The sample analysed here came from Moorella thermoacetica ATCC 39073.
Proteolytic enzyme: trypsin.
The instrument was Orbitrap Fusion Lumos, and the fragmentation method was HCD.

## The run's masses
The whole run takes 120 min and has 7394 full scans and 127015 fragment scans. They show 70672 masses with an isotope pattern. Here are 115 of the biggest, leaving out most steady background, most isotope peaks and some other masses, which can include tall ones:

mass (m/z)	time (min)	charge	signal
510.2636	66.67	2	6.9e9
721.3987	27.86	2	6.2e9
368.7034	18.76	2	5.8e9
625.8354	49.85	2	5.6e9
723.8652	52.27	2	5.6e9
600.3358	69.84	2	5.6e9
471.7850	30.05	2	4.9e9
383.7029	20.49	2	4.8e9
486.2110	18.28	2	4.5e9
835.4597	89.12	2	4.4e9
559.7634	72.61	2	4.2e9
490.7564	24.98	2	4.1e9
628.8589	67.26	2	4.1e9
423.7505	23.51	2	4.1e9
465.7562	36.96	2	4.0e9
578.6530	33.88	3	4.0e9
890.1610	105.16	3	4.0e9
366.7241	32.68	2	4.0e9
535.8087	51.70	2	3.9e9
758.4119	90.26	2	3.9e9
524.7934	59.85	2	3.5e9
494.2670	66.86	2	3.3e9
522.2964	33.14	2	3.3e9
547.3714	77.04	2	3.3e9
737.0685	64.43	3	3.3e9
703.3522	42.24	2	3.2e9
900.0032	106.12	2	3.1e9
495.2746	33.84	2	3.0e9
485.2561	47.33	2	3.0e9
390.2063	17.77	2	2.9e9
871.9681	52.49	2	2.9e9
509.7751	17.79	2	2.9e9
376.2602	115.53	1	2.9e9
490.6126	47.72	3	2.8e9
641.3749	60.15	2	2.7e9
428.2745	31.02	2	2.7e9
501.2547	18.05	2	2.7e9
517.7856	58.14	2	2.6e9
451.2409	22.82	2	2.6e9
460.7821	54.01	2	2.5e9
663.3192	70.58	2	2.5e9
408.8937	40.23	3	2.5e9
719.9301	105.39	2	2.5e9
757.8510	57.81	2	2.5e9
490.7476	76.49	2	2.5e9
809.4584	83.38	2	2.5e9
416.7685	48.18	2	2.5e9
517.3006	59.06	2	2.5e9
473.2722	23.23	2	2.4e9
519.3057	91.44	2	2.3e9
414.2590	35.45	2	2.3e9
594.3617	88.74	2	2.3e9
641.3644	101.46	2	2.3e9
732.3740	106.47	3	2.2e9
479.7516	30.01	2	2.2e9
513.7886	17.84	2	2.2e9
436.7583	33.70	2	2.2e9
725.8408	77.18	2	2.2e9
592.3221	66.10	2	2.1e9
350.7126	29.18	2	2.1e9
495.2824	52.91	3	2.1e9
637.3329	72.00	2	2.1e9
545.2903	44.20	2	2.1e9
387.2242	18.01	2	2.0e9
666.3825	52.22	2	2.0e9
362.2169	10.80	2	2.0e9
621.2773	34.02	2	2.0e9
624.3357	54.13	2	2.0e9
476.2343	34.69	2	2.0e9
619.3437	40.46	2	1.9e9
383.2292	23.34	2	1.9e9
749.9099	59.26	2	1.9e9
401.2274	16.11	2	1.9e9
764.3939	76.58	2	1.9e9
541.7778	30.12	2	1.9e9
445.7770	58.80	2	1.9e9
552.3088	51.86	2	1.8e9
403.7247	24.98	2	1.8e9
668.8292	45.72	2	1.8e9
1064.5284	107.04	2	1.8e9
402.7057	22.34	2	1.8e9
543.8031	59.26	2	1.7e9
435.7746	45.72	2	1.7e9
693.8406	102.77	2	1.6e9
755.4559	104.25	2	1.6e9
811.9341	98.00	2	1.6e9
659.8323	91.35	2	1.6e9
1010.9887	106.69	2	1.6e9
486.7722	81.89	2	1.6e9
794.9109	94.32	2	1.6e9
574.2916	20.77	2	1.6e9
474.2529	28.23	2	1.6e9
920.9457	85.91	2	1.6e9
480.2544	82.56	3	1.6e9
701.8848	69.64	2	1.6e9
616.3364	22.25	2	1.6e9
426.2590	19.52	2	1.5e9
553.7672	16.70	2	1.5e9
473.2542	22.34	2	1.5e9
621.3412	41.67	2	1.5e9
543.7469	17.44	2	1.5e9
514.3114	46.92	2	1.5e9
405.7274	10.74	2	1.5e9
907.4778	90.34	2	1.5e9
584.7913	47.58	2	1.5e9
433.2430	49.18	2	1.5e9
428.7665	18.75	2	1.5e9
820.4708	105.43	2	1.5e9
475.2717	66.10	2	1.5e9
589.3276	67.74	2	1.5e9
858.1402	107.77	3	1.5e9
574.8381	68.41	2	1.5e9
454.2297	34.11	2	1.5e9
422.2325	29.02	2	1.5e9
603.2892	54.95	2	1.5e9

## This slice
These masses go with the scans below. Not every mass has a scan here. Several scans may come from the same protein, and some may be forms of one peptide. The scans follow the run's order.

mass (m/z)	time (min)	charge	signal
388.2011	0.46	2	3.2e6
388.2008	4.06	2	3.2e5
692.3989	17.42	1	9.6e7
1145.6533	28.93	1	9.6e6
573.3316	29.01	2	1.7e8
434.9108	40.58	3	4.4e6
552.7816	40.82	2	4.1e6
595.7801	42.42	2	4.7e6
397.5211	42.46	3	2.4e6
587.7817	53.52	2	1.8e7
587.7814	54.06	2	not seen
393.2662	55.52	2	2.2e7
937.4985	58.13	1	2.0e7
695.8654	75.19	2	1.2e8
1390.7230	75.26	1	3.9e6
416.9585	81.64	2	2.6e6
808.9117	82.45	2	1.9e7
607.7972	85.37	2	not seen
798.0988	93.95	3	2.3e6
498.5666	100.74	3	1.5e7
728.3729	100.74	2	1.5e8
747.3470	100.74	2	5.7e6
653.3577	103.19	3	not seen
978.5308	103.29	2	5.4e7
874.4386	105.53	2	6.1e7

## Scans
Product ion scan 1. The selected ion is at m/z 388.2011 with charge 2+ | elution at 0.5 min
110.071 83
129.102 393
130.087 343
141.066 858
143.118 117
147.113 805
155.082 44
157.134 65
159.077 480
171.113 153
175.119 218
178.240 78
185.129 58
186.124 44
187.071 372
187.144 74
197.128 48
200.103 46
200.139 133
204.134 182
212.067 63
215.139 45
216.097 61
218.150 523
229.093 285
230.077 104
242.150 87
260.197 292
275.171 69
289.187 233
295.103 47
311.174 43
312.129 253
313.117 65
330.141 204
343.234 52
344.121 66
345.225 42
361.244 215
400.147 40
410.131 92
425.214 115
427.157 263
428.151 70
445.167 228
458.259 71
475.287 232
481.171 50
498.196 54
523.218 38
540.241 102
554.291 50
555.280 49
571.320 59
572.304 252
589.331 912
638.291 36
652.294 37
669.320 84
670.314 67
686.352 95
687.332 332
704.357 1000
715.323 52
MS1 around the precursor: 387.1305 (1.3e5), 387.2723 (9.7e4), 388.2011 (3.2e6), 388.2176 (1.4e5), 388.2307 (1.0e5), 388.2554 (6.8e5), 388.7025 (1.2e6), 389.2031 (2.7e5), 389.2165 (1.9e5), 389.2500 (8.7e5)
Fragment ions: y1 at 147.113, y2 at 260.197, y3 at 361.244, y4 at 475.287, y5 at 589.331, y6 at 704.357, b2 at 187.071, y1-H2O at 129.102, y1-NH3 at 130.087, y3-H2O at 343.234, y4-NH3 at 458.259, y5-H2O at 571.320, y5-NH3 at 572.304, y6-H2O at 686.352, y6-NH3 at 687.332, b5-H2O at 498.196, a2 at 159.077, int TI-CO at 187.144, int TI-H2O at 197.128, int TI at 215.139, int NT at 216.097, int NN at 229.093, int DN at 230.077, int NNT-H2O at 312.129, int NNT at 330.141, int DNN at 344.121, int DNNT at 445.167
Match: ADNNTIK
Assignment confidence: confident, 99%
From: Amino acid ABC transporter substrate-binding protein, PAAT family (Moth_1126, Q2RJE9)

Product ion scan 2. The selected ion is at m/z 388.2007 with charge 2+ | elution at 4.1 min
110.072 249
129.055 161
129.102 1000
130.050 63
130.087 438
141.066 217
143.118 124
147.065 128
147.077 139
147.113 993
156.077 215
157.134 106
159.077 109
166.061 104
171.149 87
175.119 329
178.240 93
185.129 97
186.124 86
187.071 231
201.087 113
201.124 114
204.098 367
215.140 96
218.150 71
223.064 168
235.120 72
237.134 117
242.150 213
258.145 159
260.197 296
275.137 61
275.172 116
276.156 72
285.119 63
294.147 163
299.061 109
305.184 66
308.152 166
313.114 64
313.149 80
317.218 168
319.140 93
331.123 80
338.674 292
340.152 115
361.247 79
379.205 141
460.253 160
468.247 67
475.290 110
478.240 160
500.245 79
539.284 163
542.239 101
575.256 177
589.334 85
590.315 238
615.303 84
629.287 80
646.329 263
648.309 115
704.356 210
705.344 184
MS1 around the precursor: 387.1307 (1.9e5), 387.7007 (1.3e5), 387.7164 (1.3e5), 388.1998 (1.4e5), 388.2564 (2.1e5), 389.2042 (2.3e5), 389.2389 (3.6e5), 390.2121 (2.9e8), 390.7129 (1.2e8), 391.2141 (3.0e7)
The same precursor as scan 1, but 4 min later. Shared peaks include scan 1's b2, y1, y2, y3, y4, y5 and y6.
Fragment ions: y1 at 147.113, y2 at 260.197, y3 at 361.247, y4 at 475.290, y5 at 589.334, y6 at 704.356, b2 at 187.071, b6 at 629.287, y1-H2O at 129.102, y1-NH3 at 130.087, a2 at 159.077
Match: ADNNTIK
Assignment confidence: confident, 99%
From: Amino acid ABC transporter substrate-binding protein, PAAT family (Moth_1126, Q2RJE9)

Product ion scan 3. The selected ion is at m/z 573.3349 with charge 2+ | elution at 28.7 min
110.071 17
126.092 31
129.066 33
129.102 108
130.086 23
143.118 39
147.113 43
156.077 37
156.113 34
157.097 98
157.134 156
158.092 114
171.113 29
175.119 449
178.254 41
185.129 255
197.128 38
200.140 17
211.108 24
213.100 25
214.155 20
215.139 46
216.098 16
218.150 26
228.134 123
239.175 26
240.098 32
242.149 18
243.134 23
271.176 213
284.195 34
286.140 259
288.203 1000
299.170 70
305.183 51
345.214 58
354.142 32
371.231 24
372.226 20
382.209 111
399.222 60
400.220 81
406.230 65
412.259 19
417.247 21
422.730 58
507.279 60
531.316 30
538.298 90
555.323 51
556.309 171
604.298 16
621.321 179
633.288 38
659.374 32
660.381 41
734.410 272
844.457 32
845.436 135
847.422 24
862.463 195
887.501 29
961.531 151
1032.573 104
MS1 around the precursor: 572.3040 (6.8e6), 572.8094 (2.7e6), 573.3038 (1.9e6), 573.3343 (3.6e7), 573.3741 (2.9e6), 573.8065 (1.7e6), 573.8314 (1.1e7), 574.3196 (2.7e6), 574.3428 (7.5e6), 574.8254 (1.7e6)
Fragment ions: y1 at 147.113, y2 at 218.150, y3 at 305.183, y4 at 406.230, y5 at 507.279, y6 at 621.321, y7 at 734.410, y8 at 862.463, y9 at 961.531, y10 at 1032.573, b2 at 185.129, b3 at 284.195, b4 at 412.259, y1-H2O at 129.102, y1-NH3 at 130.086, y2-H2O at 200.140, y6-NH3 at 604.298, y8-H2O at 844.457, y8-NH3 at 845.436, y8-H2O++ at 422.730, a2 at 157.134, int AVQ at 299.170
Match: IAVQINTTSAK
Assignment confidence: probable, 90%
From: Amino acid ABC transporter substrate-binding protein, PAAT family (Moth_1126, Q2RJE9)

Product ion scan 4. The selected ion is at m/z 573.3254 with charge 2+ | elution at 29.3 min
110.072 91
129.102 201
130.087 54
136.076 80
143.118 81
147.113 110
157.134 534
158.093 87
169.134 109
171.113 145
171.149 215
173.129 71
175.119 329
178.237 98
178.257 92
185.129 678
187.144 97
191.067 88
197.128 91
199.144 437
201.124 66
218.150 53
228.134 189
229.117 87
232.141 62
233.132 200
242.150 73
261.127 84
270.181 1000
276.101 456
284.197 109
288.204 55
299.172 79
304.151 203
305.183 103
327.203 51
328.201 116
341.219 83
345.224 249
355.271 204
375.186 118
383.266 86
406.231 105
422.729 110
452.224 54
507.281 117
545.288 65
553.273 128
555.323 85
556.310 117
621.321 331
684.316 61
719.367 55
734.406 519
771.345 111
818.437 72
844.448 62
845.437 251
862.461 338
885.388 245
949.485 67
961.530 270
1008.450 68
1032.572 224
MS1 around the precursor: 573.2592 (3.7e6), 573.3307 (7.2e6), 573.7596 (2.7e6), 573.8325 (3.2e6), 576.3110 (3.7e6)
Same precursor as scan 3. Shared peaks include that scan's y3, y4, y5, y6, y7, y8, y9 and y10.
Fragment ions: y1 at 147.113, y2 at 218.150, y3 at 305.183, y4 at 406.231, y5 at 507.281, y6 at 621.321, y7 at 734.406, y8 at 862.461, y9 at 961.530, y10 at 1032.572, b2 at 185.129, b3 at 284.197, y1-H2O at 129.102, y1-NH3 at 130.087, y2-NH3 at 201.124, y8-H2O at 844.448, y8-NH3 at 845.437, y8-H2O++ at 422.729, a2 at 157.134, int AVQ at 299.172, int VQI at 341.219
Match: IAVQINTTSAK
Assignment confidence: probable, 90%
From: Amino acid ABC transporter substrate-binding protein, PAAT family (Moth_1126, Q2RJE9)

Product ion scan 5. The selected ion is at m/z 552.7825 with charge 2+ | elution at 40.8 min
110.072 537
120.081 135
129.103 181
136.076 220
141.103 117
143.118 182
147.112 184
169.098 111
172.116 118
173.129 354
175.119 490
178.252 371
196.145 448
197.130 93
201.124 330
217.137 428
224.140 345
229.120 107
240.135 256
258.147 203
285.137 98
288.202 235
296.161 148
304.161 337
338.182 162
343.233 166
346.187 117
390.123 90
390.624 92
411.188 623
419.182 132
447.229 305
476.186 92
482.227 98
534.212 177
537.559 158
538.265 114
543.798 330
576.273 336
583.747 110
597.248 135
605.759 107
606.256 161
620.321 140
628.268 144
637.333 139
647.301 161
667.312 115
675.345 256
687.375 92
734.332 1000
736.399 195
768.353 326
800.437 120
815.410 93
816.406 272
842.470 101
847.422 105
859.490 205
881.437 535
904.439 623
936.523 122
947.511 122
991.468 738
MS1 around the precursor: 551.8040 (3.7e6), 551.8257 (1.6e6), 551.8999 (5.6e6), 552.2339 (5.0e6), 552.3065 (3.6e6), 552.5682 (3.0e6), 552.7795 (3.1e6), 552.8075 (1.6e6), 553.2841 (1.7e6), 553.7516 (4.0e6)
Fragment ions: y1 at 175.119, y2 at 304.161, y4 at 534.212, y5 at 647.301, y6 at 734.332, y7 at 847.422, y8 at 904.439, y9 at 991.468, b2 at 201.124, b3 at 258.147, b3-H2O at 240.135, a2 at 173.129
Match: ISGISIDDER
Assignment confidence: confident, 99%
From: Amino acid ABC transporter substrate-binding protein, PAAT family (Moth_1126, Q2RJE9)

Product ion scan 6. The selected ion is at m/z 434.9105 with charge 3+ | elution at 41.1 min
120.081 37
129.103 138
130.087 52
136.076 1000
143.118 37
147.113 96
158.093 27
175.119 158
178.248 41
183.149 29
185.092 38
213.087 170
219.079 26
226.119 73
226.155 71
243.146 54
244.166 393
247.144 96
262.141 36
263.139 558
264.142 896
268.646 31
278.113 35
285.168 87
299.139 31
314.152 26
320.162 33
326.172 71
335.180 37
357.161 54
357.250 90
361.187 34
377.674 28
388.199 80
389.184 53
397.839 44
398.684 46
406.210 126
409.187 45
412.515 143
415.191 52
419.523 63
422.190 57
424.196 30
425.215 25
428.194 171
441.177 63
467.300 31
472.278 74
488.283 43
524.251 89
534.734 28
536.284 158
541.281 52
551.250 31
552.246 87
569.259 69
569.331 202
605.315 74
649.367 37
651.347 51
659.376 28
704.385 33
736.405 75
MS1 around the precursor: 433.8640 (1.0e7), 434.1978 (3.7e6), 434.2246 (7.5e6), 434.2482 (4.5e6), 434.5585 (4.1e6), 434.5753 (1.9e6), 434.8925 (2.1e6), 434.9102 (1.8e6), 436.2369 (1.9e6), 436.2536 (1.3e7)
Fragment ions: y1 at 147.113, y2 at 262.141, y5 at 605.315, y6 at 704.385, b5 at 467.300, y1-H2O at 129.103, y1-NH3 at 130.087
Match: KIPGAMVTELDK isolated at M+1
Assignment confidence: possible, 60%
From: Amino acid ABC transporter substrate-binding protein, PAAT family (Moth_1126, Q2RJE9), if the peptide is right

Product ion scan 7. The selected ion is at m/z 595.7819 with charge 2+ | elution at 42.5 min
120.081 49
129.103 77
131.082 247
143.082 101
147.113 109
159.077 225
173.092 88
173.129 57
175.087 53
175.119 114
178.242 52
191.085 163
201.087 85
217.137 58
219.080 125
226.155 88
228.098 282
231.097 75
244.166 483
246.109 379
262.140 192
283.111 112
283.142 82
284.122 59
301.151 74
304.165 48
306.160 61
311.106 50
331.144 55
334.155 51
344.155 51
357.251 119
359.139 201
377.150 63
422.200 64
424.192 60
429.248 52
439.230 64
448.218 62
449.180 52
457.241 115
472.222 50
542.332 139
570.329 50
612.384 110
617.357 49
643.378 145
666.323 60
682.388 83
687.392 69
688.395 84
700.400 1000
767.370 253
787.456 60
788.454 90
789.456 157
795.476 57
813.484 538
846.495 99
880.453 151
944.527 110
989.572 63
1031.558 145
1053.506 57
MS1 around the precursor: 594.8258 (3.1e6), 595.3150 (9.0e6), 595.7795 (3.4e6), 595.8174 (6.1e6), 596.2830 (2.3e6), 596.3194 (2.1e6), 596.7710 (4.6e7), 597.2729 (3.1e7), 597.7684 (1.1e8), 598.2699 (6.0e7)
Fragment ions: y1 at 175.119, y5 at 666.323, y6 at 767.370, y7 at 880.453, b2 at 311.106, b3 at 424.192, a2 at 283.111
Match: M[Oxidation]YITVNYDR
Assignment confidence: probable, 90%
From: Vitamin B12-dependent ribonucleotide reductase (Moth_1137, Q2RJD8)

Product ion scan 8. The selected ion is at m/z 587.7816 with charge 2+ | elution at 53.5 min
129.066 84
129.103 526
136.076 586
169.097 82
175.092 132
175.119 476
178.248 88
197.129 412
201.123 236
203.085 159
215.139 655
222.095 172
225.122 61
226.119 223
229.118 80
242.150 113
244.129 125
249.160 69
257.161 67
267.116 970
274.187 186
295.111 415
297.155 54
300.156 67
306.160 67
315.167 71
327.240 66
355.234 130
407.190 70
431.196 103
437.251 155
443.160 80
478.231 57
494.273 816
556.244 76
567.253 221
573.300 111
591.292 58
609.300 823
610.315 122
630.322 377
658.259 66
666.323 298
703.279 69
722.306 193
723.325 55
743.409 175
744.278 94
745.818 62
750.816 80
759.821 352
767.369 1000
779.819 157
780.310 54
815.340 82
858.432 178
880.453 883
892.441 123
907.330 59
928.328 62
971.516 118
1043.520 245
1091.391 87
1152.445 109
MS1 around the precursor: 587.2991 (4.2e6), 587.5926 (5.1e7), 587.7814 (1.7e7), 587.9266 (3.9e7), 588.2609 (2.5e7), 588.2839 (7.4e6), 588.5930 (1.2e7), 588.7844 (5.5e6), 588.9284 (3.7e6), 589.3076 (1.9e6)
Relative to scan 7, this peptide measures about 16.00 Da lighter. Shared peaks include scan 7's y1, y5, y6 and y7. Moved by the same mass: that scan's b2 to 295.111.
Fragment ions: y1 at 175.119, y4 at 567.253, y5 at 666.323, y6 at 767.369, y7 at 880.453, y8 at 1043.520, b2 at 295.111, a2 at 267.116, int TVN-H2O at 297.155, int TVN at 315.167, int TVNY at 478.231, imm(Y) at 136.076
Match: MYITVNYDR
Assignment confidence: confident, 99%
From: Vitamin B12-dependent ribonucleotide reductase (Moth_1137, Q2RJD8)

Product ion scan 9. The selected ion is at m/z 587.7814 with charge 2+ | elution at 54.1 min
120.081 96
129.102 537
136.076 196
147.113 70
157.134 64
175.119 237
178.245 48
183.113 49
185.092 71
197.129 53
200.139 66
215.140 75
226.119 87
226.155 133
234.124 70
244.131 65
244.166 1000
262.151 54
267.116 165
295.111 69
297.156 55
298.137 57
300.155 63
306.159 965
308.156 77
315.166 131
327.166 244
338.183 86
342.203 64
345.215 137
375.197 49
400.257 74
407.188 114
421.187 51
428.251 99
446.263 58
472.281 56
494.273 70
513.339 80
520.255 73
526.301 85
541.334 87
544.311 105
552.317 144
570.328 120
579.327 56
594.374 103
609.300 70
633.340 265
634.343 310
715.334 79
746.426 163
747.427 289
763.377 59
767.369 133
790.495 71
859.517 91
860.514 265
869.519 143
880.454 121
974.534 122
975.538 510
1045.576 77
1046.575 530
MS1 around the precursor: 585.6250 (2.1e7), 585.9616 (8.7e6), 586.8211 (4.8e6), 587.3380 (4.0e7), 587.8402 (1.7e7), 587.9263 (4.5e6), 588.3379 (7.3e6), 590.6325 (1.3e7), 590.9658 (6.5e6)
The same precursor as scan 8. The peaks in common include that scan's b2, y1, y6 and y7.
Fragment ions: y1 at 175.119, y6 at 767.369, y7 at 880.454, b2 at 295.111, a2 at 267.116, imm(Y) at 136.076
Match: MYITVNYDR
Assignment confidence: probable, 90%
From: Vitamin B12-dependent ribonucleotide reductase (Moth_1137, Q2RJD8)
Looks chimeric with: KADLILVDMR (2+, m/z 587.34): b2 at 200.139, y2 at 306.159, b3 at 315.166, y3 at 421.187, b4 at 428.251, y4 at 520.255, b5 at 541.334, y5 at 633.340, y6 at 746.426, y8 at 974.534, y9 at 1045.576

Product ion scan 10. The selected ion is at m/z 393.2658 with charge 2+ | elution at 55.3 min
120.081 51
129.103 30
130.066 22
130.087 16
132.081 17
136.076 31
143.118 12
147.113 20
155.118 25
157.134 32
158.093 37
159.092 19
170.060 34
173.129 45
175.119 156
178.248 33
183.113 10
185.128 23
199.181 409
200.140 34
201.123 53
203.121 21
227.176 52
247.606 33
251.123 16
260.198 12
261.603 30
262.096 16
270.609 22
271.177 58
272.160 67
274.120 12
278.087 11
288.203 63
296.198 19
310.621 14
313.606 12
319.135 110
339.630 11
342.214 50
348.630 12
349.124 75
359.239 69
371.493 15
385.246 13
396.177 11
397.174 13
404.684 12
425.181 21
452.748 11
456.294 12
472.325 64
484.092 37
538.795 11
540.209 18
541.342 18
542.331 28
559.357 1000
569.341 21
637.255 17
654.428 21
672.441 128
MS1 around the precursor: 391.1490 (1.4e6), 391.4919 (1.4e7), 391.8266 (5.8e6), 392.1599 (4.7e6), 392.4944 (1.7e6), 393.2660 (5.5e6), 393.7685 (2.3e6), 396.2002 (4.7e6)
Fragment ions: y1 at 175.119, y2 at 288.203, y3 at 359.239, y4 at 472.325, y5 at 559.357, y6 at 672.441, b2 at 227.176, y1-NH3 at 158.093, y2-NH3 at 271.177, y3-NH3 at 342.214, y5-H2O at 541.342, y5-NH3 at 542.331, y6-H2O at 654.428, b3-H2O at 296.198, a2 at 199.181, int LA-CO at 157.134, int IS-CO at 173.129, int IS-H2O at 183.113, int LA at 185.128, int IS at 201.123, int SLA at 272.160, int ISLA at 385.246
Match: LISLALR
Assignment confidence: confident, 99%
From: Vitamin B12-dependent ribonucleotide reductase (Moth_1137, Q2RJD8)

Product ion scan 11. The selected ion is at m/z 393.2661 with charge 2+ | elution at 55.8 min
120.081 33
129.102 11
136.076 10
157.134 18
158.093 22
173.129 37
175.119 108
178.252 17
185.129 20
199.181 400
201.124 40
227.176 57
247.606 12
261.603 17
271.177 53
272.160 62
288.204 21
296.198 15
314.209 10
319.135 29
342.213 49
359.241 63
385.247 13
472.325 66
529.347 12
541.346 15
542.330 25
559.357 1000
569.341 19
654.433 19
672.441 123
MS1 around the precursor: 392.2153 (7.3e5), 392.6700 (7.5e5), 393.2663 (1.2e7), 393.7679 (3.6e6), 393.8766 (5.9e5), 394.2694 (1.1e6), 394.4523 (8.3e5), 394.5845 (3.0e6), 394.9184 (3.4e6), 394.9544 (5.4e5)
The same precursor as scan 10. The peaks in common include that scan's b2, y1, y2, y3, y4, y5 and y6.
Fragment ions: y1 at 175.119, y2 at 288.204, y3 at 359.241, y4 at 472.325, y5 at 559.357, y6 at 672.441, b2 at 227.176, b3 at 314.209, y1-NH3 at 158.093, y2-NH3 at 271.177, y3-NH3 at 342.213, y5-H2O at 541.346, y5-NH3 at 542.330, y6-H2O at 654.433, b3-H2O at 296.198, a2 at 199.181, int LA-CO at 157.134, int IS-CO at 173.129, int LA at 185.129, int IS at 201.124, int SLA at 272.160, int ISLA at 385.247
Match: LISLALR
Assignment confidence: confident, 99%
From: Vitamin B12-dependent ribonucleotide reductase (Moth_1137, Q2RJD8)

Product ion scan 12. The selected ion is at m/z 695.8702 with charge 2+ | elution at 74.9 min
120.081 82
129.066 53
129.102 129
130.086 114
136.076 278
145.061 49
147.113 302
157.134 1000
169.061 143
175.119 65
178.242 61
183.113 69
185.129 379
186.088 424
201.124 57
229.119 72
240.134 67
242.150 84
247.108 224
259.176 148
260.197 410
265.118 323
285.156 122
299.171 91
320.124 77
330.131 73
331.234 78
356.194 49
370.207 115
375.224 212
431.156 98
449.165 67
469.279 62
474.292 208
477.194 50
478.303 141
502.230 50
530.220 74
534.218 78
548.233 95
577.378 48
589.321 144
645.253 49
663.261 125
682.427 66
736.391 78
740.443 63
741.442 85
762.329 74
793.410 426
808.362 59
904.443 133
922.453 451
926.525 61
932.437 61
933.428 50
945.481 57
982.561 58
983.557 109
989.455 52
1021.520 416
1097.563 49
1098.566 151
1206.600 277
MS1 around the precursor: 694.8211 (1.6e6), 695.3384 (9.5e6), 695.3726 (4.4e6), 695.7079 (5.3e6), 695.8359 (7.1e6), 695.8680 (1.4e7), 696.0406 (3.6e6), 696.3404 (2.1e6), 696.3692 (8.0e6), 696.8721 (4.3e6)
Fragment ions: y1 at 147.113, y2 at 260.197, y3 at 375.224, y4 at 474.292, y5 at 589.321, y6 at 736.391, y7 at 793.410, y8 at 922.453, y9 at 1021.520, y11 at 1206.600, b2 at 185.129, b3 at 242.150, b4 at 370.207, b5 at 469.279, y1-H2O at 129.102, y1-NH3 at 130.086, y8-H2O at 904.443, a2 at 157.134, int GQ at 186.088, int VE-CO at 201.124, int VE at 229.119, int GQV at 285.156, int IGQ at 299.171, int GFD at 320.124, int DVD at 330.131, int EGFD at 449.165, imm(F) at 120.081
Match: AIGQVEGFDVDIK
Assignment confidence: probable, 90%
From: Amino acid ABC transporter substrate-binding protein, PAAT family (Moth_1126, Q2RJE9)

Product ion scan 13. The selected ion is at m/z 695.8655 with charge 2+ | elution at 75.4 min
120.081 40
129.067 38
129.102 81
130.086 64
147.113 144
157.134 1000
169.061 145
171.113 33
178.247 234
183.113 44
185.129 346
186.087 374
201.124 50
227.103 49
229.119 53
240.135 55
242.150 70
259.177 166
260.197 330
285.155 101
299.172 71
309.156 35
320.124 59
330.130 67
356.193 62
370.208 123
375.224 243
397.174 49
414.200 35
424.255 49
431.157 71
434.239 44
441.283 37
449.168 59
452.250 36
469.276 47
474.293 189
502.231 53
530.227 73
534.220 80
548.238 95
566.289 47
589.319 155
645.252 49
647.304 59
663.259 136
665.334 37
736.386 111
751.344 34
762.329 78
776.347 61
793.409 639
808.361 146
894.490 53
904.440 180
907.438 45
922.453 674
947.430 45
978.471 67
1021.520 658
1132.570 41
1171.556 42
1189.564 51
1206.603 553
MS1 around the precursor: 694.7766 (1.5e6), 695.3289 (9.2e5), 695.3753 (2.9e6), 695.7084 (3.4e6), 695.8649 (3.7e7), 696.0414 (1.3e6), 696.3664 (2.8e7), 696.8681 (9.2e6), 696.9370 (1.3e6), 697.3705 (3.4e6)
The same precursor as scan 12 and at about the same time. The peaks in common include that scan's y3, y4, y5, y6, y7, y8, y9 and y11.
Fragment ions: y1 at 147.113, y2 at 260.197, y3 at 375.224, y4 at 474.293, y5 at 589.319, y6 at 736.386, y7 at 793.409, y8 at 922.453, y9 at 1021.520, y11 at 1206.603, b2 at 185.129, b3 at 242.150, b4 at 370.208, b5 at 469.276, y1-H2O at 129.102, y1-NH3 at 130.086, y8-H2O at 904.440, y10-H2O++ at 566.289, y11-NH3 at 1189.564, b5-NH3 at 452.250, a2 at 157.134, a5 at 441.283, int IG at 171.113, int GQ at 186.087, int VE-CO at 201.124, int VE at 229.119, int GQV at 285.155, int IGQ at 299.172, int GFD at 320.124, int DVD at 330.130, int GQVE at 414.200, int EGFD at 449.168, imm(F) at 120.081
Match: AIGQVEGFDVDIK
Assignment confidence: confident, 99%
From: Amino acid ABC transporter substrate-binding protein, PAAT family (Moth_1126, Q2RJE9)
Looks chimeric with: TLKEPVPEIVAVGAMDTASR (3+, m/z 695.38): y4 at 434.239, y7 at 751.344, y8 at 808.361, b8 at 894.490, y10 at 978.471

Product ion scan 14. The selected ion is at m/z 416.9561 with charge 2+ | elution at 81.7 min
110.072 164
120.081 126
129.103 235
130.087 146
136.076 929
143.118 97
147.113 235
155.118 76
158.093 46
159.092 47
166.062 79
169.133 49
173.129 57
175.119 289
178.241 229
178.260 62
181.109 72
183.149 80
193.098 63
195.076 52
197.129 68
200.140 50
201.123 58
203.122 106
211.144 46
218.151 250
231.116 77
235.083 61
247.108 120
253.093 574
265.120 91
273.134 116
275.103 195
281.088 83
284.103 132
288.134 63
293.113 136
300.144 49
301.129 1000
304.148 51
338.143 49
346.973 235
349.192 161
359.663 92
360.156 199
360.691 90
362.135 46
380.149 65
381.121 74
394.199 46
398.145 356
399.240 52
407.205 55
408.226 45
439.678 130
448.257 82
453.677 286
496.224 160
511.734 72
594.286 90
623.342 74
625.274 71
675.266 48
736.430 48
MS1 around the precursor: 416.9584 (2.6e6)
Fragment ions: nothing assigned
Match: unassigned

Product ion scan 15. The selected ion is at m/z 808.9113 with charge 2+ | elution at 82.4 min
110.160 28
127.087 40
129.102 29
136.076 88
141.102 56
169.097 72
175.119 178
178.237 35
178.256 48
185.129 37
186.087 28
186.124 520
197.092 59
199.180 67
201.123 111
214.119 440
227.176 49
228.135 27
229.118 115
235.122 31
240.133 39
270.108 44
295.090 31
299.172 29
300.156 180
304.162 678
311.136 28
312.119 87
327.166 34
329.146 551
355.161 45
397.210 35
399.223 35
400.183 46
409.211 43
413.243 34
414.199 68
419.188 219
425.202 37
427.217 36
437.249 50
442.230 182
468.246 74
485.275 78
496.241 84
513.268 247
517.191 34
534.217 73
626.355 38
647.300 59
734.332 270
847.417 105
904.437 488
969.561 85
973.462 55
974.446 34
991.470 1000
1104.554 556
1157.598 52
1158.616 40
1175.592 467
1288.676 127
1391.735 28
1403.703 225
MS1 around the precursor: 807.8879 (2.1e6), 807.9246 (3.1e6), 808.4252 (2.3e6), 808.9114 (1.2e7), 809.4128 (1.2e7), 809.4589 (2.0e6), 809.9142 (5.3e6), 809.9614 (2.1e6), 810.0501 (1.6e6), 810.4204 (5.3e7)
Against scan 5, the neutral mass is about 512.26 Da heavier. Recurring here: that scan's y1, y2, y4, y5, y6, y7, y8 and y9.
Fragment ions: y1 at 175.119, y2 at 304.162, y3 at 419.188, y4 at 534.217, y5 at 647.300, y6 at 734.332, y7 at 847.417, y8 at 904.437, y9 at 991.470, y9++ at 496.241, y10 at 1104.554, y11 at 1175.592, y12 at 1288.676, y13 at 1403.703, b2 at 214.119, b3 at 329.146, b4 at 442.230, b5 at 513.268, b6 at 626.355, y4-NH3 at 517.191, y9-H2O at 973.462, y9-NH3 at 974.446, b2-NH3 at 197.092, b3-H2O at 311.136, b3-NH3 at 312.119, b4-NH3 at 425.202, a2 at 186.124, a5 at 485.275, int LA at 185.129, int IS at 201.123, int DL at 229.118, int DLA at 300.156, int VDLA at 399.223, int DLAI at 413.243
Match: NVDLAISGISIDDER
Assignment confidence: confident, 99%
From: Amino acid ABC transporter substrate-binding protein, PAAT family (Moth_1126, Q2RJE9)

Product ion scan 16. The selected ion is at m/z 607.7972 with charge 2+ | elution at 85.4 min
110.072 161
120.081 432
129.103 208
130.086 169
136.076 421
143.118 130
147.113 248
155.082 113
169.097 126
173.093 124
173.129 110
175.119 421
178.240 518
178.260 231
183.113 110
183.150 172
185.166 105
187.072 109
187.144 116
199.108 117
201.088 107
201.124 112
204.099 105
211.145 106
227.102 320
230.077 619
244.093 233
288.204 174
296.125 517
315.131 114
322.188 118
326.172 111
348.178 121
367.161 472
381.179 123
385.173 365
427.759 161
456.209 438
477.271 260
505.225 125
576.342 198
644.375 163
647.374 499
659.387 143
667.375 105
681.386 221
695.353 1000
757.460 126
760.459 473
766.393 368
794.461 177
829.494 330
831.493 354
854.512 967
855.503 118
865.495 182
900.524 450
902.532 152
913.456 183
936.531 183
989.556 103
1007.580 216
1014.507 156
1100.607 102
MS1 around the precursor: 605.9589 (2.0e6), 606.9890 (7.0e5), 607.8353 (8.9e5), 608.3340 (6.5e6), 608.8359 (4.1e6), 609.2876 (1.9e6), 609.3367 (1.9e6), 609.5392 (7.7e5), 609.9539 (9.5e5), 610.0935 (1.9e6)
Fragment ions: y1 at 175.119, y2 at 322.188, y5 at 695.353, y5++ at 348.178, y6 at 766.393, y7 at 913.456, y8 at 1014.507, b2 at 201.088, a2 at 173.093, imm(F) at 120.081
Match: EATFAPFEFR
Assignment confidence: confident, 99%
From: Amino acid ABC transporter substrate-binding protein, PAAT family (Moth_1126, Q2RJE9)

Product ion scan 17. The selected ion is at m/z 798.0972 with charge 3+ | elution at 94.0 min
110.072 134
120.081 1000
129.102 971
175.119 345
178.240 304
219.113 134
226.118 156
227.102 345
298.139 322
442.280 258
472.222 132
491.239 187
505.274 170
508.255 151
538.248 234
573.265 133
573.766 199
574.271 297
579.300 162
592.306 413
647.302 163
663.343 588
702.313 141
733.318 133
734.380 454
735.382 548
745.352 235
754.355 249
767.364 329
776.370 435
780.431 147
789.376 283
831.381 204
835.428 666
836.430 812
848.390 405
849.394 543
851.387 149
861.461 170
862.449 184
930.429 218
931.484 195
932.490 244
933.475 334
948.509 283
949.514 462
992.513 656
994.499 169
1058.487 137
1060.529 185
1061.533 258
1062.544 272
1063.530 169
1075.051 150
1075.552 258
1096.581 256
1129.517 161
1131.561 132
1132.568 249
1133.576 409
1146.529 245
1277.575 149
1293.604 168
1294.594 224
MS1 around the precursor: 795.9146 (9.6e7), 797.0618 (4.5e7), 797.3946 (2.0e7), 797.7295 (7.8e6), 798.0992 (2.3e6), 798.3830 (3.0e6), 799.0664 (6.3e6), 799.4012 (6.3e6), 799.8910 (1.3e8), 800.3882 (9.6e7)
Fragment ions: y6 at 780.431, y8 at 992.513, y19++ at 1075.051, y1-H2O at 129.102, b16-H2O++ at 862.449, imm(F) at 120.081, y19++ isotope at 1075.552
Match: KIPGAM[Oxidation]VTELDKVPDMFLELK isolated at M+2
Assignment confidence: possible, 60%
From: Amino acid ABC transporter substrate-binding protein, PAAT family (Moth_1126, Q2RJE9), if the peptide is right

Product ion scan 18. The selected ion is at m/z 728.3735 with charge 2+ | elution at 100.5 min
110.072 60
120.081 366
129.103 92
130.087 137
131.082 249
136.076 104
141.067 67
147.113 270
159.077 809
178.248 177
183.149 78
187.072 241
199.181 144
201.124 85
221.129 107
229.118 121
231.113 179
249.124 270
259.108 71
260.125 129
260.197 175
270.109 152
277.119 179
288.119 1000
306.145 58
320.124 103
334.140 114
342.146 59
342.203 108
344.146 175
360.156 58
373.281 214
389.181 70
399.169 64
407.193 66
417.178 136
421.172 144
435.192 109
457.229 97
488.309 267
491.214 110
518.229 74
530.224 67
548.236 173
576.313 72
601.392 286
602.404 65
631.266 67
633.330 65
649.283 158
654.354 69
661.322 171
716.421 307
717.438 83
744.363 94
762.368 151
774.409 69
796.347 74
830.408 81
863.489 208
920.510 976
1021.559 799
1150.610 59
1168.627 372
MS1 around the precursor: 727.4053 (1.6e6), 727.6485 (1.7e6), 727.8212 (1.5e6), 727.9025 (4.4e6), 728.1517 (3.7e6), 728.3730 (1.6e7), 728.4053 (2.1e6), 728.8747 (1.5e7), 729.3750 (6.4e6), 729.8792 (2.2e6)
Fragment ions: y1 at 147.113, y2 at 260.197, y3 at 373.281, y4 at 488.309, y5 at 601.392, y6 at 716.421, y7 at 863.489, y8 at 920.510, y9 at 1021.559, y10 at 1168.627, b2 at 159.077, b3 at 288.119, b4 at 435.192, y1-H2O at 129.103, y1-NH3 at 130.087, y10-H2O at 1150.610, b2-H2O at 141.067, b3-H2O at 270.109, b4-H2O at 417.178, b5-H2O at 518.229, a2 at 131.082, a3 at 260.125, a4 at 407.193, int GE at 187.072, int DI-CO at 201.124, int FT-CO at 221.129, int DI at 229.118, int FT-H2O at 231.113, int FT at 249.124, int EF-H2O at 259.108, int EF at 277.119, int FTG at 306.145, int GFD at 320.124, int GEF at 334.140, int IDL at 342.203, int DID at 344.146, int TGFD at 421.172, int DIDL at 457.229, int FDID at 491.214, imm(F) at 120.081
Match: TGEFTGFDIDLIK
Assignment confidence: confident, 99%
From: Amino acid ABC transporter substrate-binding protein, PAAT family (Moth_1126, Q2RJE9)

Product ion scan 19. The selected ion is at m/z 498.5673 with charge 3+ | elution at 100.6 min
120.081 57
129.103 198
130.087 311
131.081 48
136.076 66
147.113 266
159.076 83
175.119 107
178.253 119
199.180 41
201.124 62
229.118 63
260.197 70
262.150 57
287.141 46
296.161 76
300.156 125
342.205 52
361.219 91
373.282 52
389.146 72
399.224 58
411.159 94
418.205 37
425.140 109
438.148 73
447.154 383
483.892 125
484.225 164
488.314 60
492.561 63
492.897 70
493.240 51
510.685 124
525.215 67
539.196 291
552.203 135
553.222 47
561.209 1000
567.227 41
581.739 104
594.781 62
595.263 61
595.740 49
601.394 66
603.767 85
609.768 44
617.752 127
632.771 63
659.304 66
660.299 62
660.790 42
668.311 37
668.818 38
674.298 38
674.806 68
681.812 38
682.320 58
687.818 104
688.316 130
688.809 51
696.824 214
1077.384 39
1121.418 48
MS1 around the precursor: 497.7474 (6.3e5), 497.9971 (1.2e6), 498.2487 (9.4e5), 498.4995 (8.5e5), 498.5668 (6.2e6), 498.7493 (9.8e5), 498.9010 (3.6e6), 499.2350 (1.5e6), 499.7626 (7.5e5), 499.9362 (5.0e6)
Against scan 18, this peptide measures about 37.95 Da heavier. Shared peaks include that scan's b2, y1, y2, y3, y4 and y5.
Fragment ions: y1 at 147.113, y2 at 260.197, y3 at 373.282, y4 at 488.314, y5 at 601.394, y11++ at 668.311, y12++ at 696.824, b2 at 159.076, b10 at 1121.418, y1-H2O at 129.103, y1-NH3 at 130.087, y10-H2O++ at 594.781, y11-H2O++ at 659.304, y12-H2O++ at 687.818, y12-NH3++ at 688.316, a2 at 131.081, parent-H2O+++ at 492.561, parent-NH3+++ at 492.897, int IDL at 342.205, imm(F) at 120.081, y11++ isotope at 668.818
Match: TGEFTGFDIDLIK and a calcium ion in place of two protons (+37.947 Da), position not fixed by the fragments
Assignment confidence: probable, 90%
From: Amino acid ABC transporter substrate-binding protein, PAAT family (Moth_1126, Q2RJE9)

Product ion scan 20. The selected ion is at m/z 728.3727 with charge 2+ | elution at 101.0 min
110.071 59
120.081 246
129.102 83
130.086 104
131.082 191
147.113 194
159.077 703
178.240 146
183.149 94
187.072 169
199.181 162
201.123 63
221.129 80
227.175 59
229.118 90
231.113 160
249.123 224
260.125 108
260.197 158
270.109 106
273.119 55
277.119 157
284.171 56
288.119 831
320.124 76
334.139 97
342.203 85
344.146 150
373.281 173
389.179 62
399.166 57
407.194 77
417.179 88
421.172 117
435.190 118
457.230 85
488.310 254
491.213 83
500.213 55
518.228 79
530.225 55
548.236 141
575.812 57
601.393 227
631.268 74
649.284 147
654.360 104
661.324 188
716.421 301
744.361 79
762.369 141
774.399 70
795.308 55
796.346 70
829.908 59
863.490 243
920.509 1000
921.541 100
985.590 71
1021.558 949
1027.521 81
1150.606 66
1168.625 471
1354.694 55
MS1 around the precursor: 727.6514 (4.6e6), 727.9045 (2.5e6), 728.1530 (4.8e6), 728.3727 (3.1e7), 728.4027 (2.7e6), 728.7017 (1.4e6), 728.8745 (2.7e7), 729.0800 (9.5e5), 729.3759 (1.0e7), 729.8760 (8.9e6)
The same precursor as scan 18. Shared peaks include scan 18's y3, y4, y5, y6, y7, y8, y9 and y10.
Fragment ions: y1 at 147.113, y2 at 260.197, y3 at 373.281, y4 at 488.310, y5 at 601.393, y6 at 716.421, y7 at 863.490, y8 at 920.509, y9 at 1021.558, y10 at 1168.625, y12 at 1354.694, b2 at 159.077, b3 at 288.119, b4 at 435.190, y1-H2O at 129.102, y1-NH3 at 130.086, y10-H2O at 1150.606, y10-H2O++ at 575.812, b3-H2O at 270.109, b4-H2O at 417.179, b5-H2O at 518.228, a2 at 131.082, a3 at 260.125, a4 at 407.194, int GE at 187.072, int LI-CO at 199.181, int DI-CO at 201.123, int FT-CO at 221.129, int LI at 227.175, int DI at 229.118, int FT-H2O at 231.113, int FT at 249.123, int EF at 277.119, int GFD at 320.124, int GEF at 334.139, int IDL at 342.203, int DID at 344.146, int TGFD at 421.172, int DIDL at 457.230, int FDID at 491.213, imm(F) at 120.081
Match: TGEFTGFDIDLIK
Assignment confidence: confident, 99%
From: Amino acid ABC transporter substrate-binding protein, PAAT family (Moth_1126, Q2RJE9)

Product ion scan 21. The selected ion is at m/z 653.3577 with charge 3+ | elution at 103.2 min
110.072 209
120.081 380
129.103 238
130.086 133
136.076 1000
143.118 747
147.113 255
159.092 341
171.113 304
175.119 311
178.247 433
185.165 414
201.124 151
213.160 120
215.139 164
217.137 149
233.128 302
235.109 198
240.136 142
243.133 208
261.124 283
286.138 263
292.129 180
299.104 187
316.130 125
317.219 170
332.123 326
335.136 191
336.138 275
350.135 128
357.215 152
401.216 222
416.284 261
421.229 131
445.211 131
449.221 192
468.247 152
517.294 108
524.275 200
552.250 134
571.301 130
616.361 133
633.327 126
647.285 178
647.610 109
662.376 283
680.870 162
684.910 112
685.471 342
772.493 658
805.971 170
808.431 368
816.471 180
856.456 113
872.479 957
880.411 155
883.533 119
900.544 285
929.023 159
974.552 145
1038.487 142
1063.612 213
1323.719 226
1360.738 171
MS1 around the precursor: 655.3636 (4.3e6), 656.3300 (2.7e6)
Fragment ions: y1 at 147.113, y3 at 317.219, y4 at 416.284, y7 at 685.471, y8 at 772.493, y9 at 900.544, y10 at 1063.612, y12 at 1323.719, y12++ at 662.376, b2 at 171.113, b3 at 286.138, b6 at 633.327, y1-H2O at 129.103, y1-NH3 at 130.086, y9-NH3 at 883.533, b9-H2O at 1038.487, a2 at 143.118, int DFS-H2O at 332.123, int DFS at 350.135, int SGLV at 357.215, imm(F) at 120.081, imm(Y) at 136.076
Match: AVDFSLPYYQSGLVVAVK isolated at M+2
Assignment confidence: confident, 99%
From: Amino acid ABC transporter substrate-binding protein, PAAT family (Moth_1126, Q2RJE9)

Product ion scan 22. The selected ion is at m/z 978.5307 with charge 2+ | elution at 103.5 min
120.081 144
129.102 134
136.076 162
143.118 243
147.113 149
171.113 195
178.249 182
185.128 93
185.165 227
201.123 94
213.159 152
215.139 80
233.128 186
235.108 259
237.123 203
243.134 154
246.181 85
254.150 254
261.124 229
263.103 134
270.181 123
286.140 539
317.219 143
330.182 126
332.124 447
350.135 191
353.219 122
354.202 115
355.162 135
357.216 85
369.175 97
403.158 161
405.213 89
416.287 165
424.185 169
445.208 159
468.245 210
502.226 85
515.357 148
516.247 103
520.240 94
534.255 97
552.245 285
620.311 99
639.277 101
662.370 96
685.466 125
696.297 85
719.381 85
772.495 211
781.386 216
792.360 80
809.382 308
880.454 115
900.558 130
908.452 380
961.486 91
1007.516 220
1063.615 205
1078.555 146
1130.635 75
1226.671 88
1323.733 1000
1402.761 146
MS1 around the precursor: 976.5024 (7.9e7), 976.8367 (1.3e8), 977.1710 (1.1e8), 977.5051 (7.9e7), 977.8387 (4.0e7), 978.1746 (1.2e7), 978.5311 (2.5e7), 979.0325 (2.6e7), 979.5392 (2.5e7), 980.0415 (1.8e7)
Fragment ions: y1 at 147.113, y2 at 246.181, y3 at 317.219, y4 at 416.287, y5 at 515.357, y7 at 685.466, y8 at 772.495, y9 at 900.558, y10 at 1063.615, y11 at 1226.671, y12 at 1323.733, y12++ at 662.370, b2 at 171.113, b3 at 286.140, b5 at 520.240, y1-H2O at 129.102, b5-H2O at 502.226, a2 at 143.118, int GLV at 270.181, int DFS-H2O at 332.124, int DFS at 350.135, int SGLV at 357.216, int PYY at 424.185, int PYYQ at 552.245, int PYYQS at 639.277, int PYYQSG at 696.297, imm(F) at 120.081, imm(Y) at 136.076
Match: AVDFSLPYYQSGLVVAVK
Assignment confidence: confident, 99%
From: Amino acid ABC transporter substrate-binding protein, PAAT family (Moth_1126, Q2RJE9)

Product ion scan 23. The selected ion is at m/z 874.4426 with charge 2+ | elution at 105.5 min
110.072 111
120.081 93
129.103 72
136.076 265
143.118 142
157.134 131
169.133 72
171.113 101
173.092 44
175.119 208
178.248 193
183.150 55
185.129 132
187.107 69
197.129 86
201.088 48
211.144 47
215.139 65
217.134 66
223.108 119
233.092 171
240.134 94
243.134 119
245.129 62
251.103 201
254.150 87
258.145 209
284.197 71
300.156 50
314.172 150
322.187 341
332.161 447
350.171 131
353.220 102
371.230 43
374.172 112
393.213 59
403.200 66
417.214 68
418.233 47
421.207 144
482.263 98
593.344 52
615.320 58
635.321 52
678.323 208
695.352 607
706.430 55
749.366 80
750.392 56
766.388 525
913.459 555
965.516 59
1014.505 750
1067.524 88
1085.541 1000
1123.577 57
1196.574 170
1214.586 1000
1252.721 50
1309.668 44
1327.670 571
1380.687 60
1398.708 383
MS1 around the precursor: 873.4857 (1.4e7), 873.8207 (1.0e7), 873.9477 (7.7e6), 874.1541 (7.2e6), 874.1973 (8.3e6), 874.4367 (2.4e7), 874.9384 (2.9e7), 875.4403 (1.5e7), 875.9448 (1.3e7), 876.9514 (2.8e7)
Compared with scan 16, the neutral mass is about 533.29 Da heavier. Shared peaks include that scan's y1, y2, y5, y6, y7 and y8.
Fragment ions: y1 at 175.119, y2 at 322.187, y5 at 695.352, y6 at 766.388, y7 at 913.459, y8 at 1014.505, y9 at 1085.541, y10 at 1214.586, y11 at 1327.670, y12 at 1398.708, b2 at 251.103, b3 at 350.171, b4 at 421.207, y5-NH3 at 678.323, y6-NH3 at 749.366, y9-H2O at 1067.524, y10-H2O at 1196.574, y11-H2O at 1309.668, y12-H2O at 1380.687, b2-H2O at 233.092, b3-H2O at 332.161, b4-H2O at 403.200, a2 at 223.108, a4 at 393.213, int VA-CO at 143.118, int AL-CO at 157.134, int VA at 171.113, int AT at 173.092, int AL at 185.129, int SV at 187.107, int EA at 201.088, int LE-CO at 215.139, int PF-CO at 217.134, int SVA-H2O at 240.134, int LE at 243.134, int PF at 245.129, int SVA at 258.145, int VAL at 284.197, int ALE at 314.172, int SVAL at 371.230, int PFE at 374.172, int TFAP at 417.214, imm(F) at 120.081, imm(Y) at 136.076
Match: YSVALEATFAPFEFR
Assignment confidence: confident, 99%
From: Amino acid ABC transporter substrate-binding protein, PAAT family (Moth_1126, Q2RJE9)

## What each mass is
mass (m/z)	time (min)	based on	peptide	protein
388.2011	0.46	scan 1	ADNNTIK	Amino acid ABC transporter substrate-binding protein, PAAT family (Q2RJE9)
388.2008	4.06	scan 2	ADNNTIK	Amino acid ABC transporter substrate-binding protein, PAAT family (Q2RJE9)
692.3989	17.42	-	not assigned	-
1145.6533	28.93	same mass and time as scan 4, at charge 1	IAVQINTTSAK	Amino acid ABC transporter substrate-binding protein, PAAT family (Q2RJE9)
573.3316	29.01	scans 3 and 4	IAVQINTTSAK	Amino acid ABC transporter substrate-binding protein, PAAT family (Q2RJE9)
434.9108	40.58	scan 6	KIPGAMVTELDK isolated at M+1 (uncertain)	Amino acid ABC transporter substrate-binding protein, PAAT family (Q2RJE9), if the peptide is right
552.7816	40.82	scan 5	ISGISIDDER	Amino acid ABC transporter substrate-binding protein, PAAT family (Q2RJE9)
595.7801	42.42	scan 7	M[Oxidation]YITVNYDR	Vitamin B12-dependent ribonucleotide reductase (Q2RJD8)
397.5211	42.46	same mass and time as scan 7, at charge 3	M[Oxidation]YITVNYDR	Vitamin B12-dependent ribonucleotide reductase (Q2RJD8)
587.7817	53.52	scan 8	MYITVNYDR	Vitamin B12-dependent ribonucleotide reductase (Q2RJD8)
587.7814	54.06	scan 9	MYITVNYDR	Vitamin B12-dependent ribonucleotide reductase (Q2RJD8)
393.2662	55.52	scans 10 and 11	LISLALR	Vitamin B12-dependent ribonucleotide reductase (Q2RJD8)
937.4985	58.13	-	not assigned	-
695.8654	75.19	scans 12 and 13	AIGQVEGFDVDIK	Amino acid ABC transporter substrate-binding protein, PAAT family (Q2RJE9)
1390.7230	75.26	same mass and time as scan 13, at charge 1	AIGQVEGFDVDIK	Amino acid ABC transporter substrate-binding protein, PAAT family (Q2RJE9)
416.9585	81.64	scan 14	not assigned	-
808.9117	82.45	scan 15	NVDLAISGISIDDER	Amino acid ABC transporter substrate-binding protein, PAAT family (Q2RJE9)
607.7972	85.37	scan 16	EATFAPFEFR	Amino acid ABC transporter substrate-binding protein, PAAT family (Q2RJE9)
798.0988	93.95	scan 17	KIPGAM[Oxidation]VTELDKVPDMFLELK isolated at M+2 (uncertain)	Amino acid ABC transporter substrate-binding protein, PAAT family (Q2RJE9), if the peptide is right
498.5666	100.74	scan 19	TGEFTGFDIDLIK and a calcium ion in place of two protons (+37.947 Da), position not fixed by the fragments	Amino acid ABC transporter substrate-binding protein, PAAT family (Q2RJE9)
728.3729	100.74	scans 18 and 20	TGEFTGFDIDLIK	Amino acid ABC transporter substrate-binding protein, PAAT family (Q2RJE9)
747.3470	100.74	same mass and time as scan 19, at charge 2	TGEFTGFDIDLIK plus a calcium ion in place of two protons (+37.947 Da), site not determined	Amino acid ABC transporter substrate-binding protein, PAAT family (Q2RJE9)
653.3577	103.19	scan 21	AVDFSLPYYQSGLVVAVK isolated at M+2	Amino acid ABC transporter substrate-binding protein, PAAT family (Q2RJE9)
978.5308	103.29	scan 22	AVDFSLPYYQSGLVVAVK	Amino acid ABC transporter substrate-binding protein, PAAT family (Q2RJE9)
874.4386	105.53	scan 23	YSVALEATFAPFEFR	Amino acid ABC transporter substrate-binding protein, PAAT family (Q2RJE9)

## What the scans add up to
- Scans 1, 2, 3, 4, 5, 12, 13, 15, 16, 18, 19, 20, 21, 22 and 23: 9 peptides of Amino acid ABC transporter substrate-binding protein, PAAT family (Moth_1126, Q2RJE9). These scans cover residues 51-65, 69-94, 109-123, 126-150 and 160-170 of its 284 residues. Scans 6 and 17 may belong here too.
- Scans 7, 8, 9, 10 and 11: 2 peptides of Vitamin B12-dependent ribonucleotide reductase (Moth_1137, Q2RJD8). These scans cover residues 603-611 and 637-643 of its 765 residues.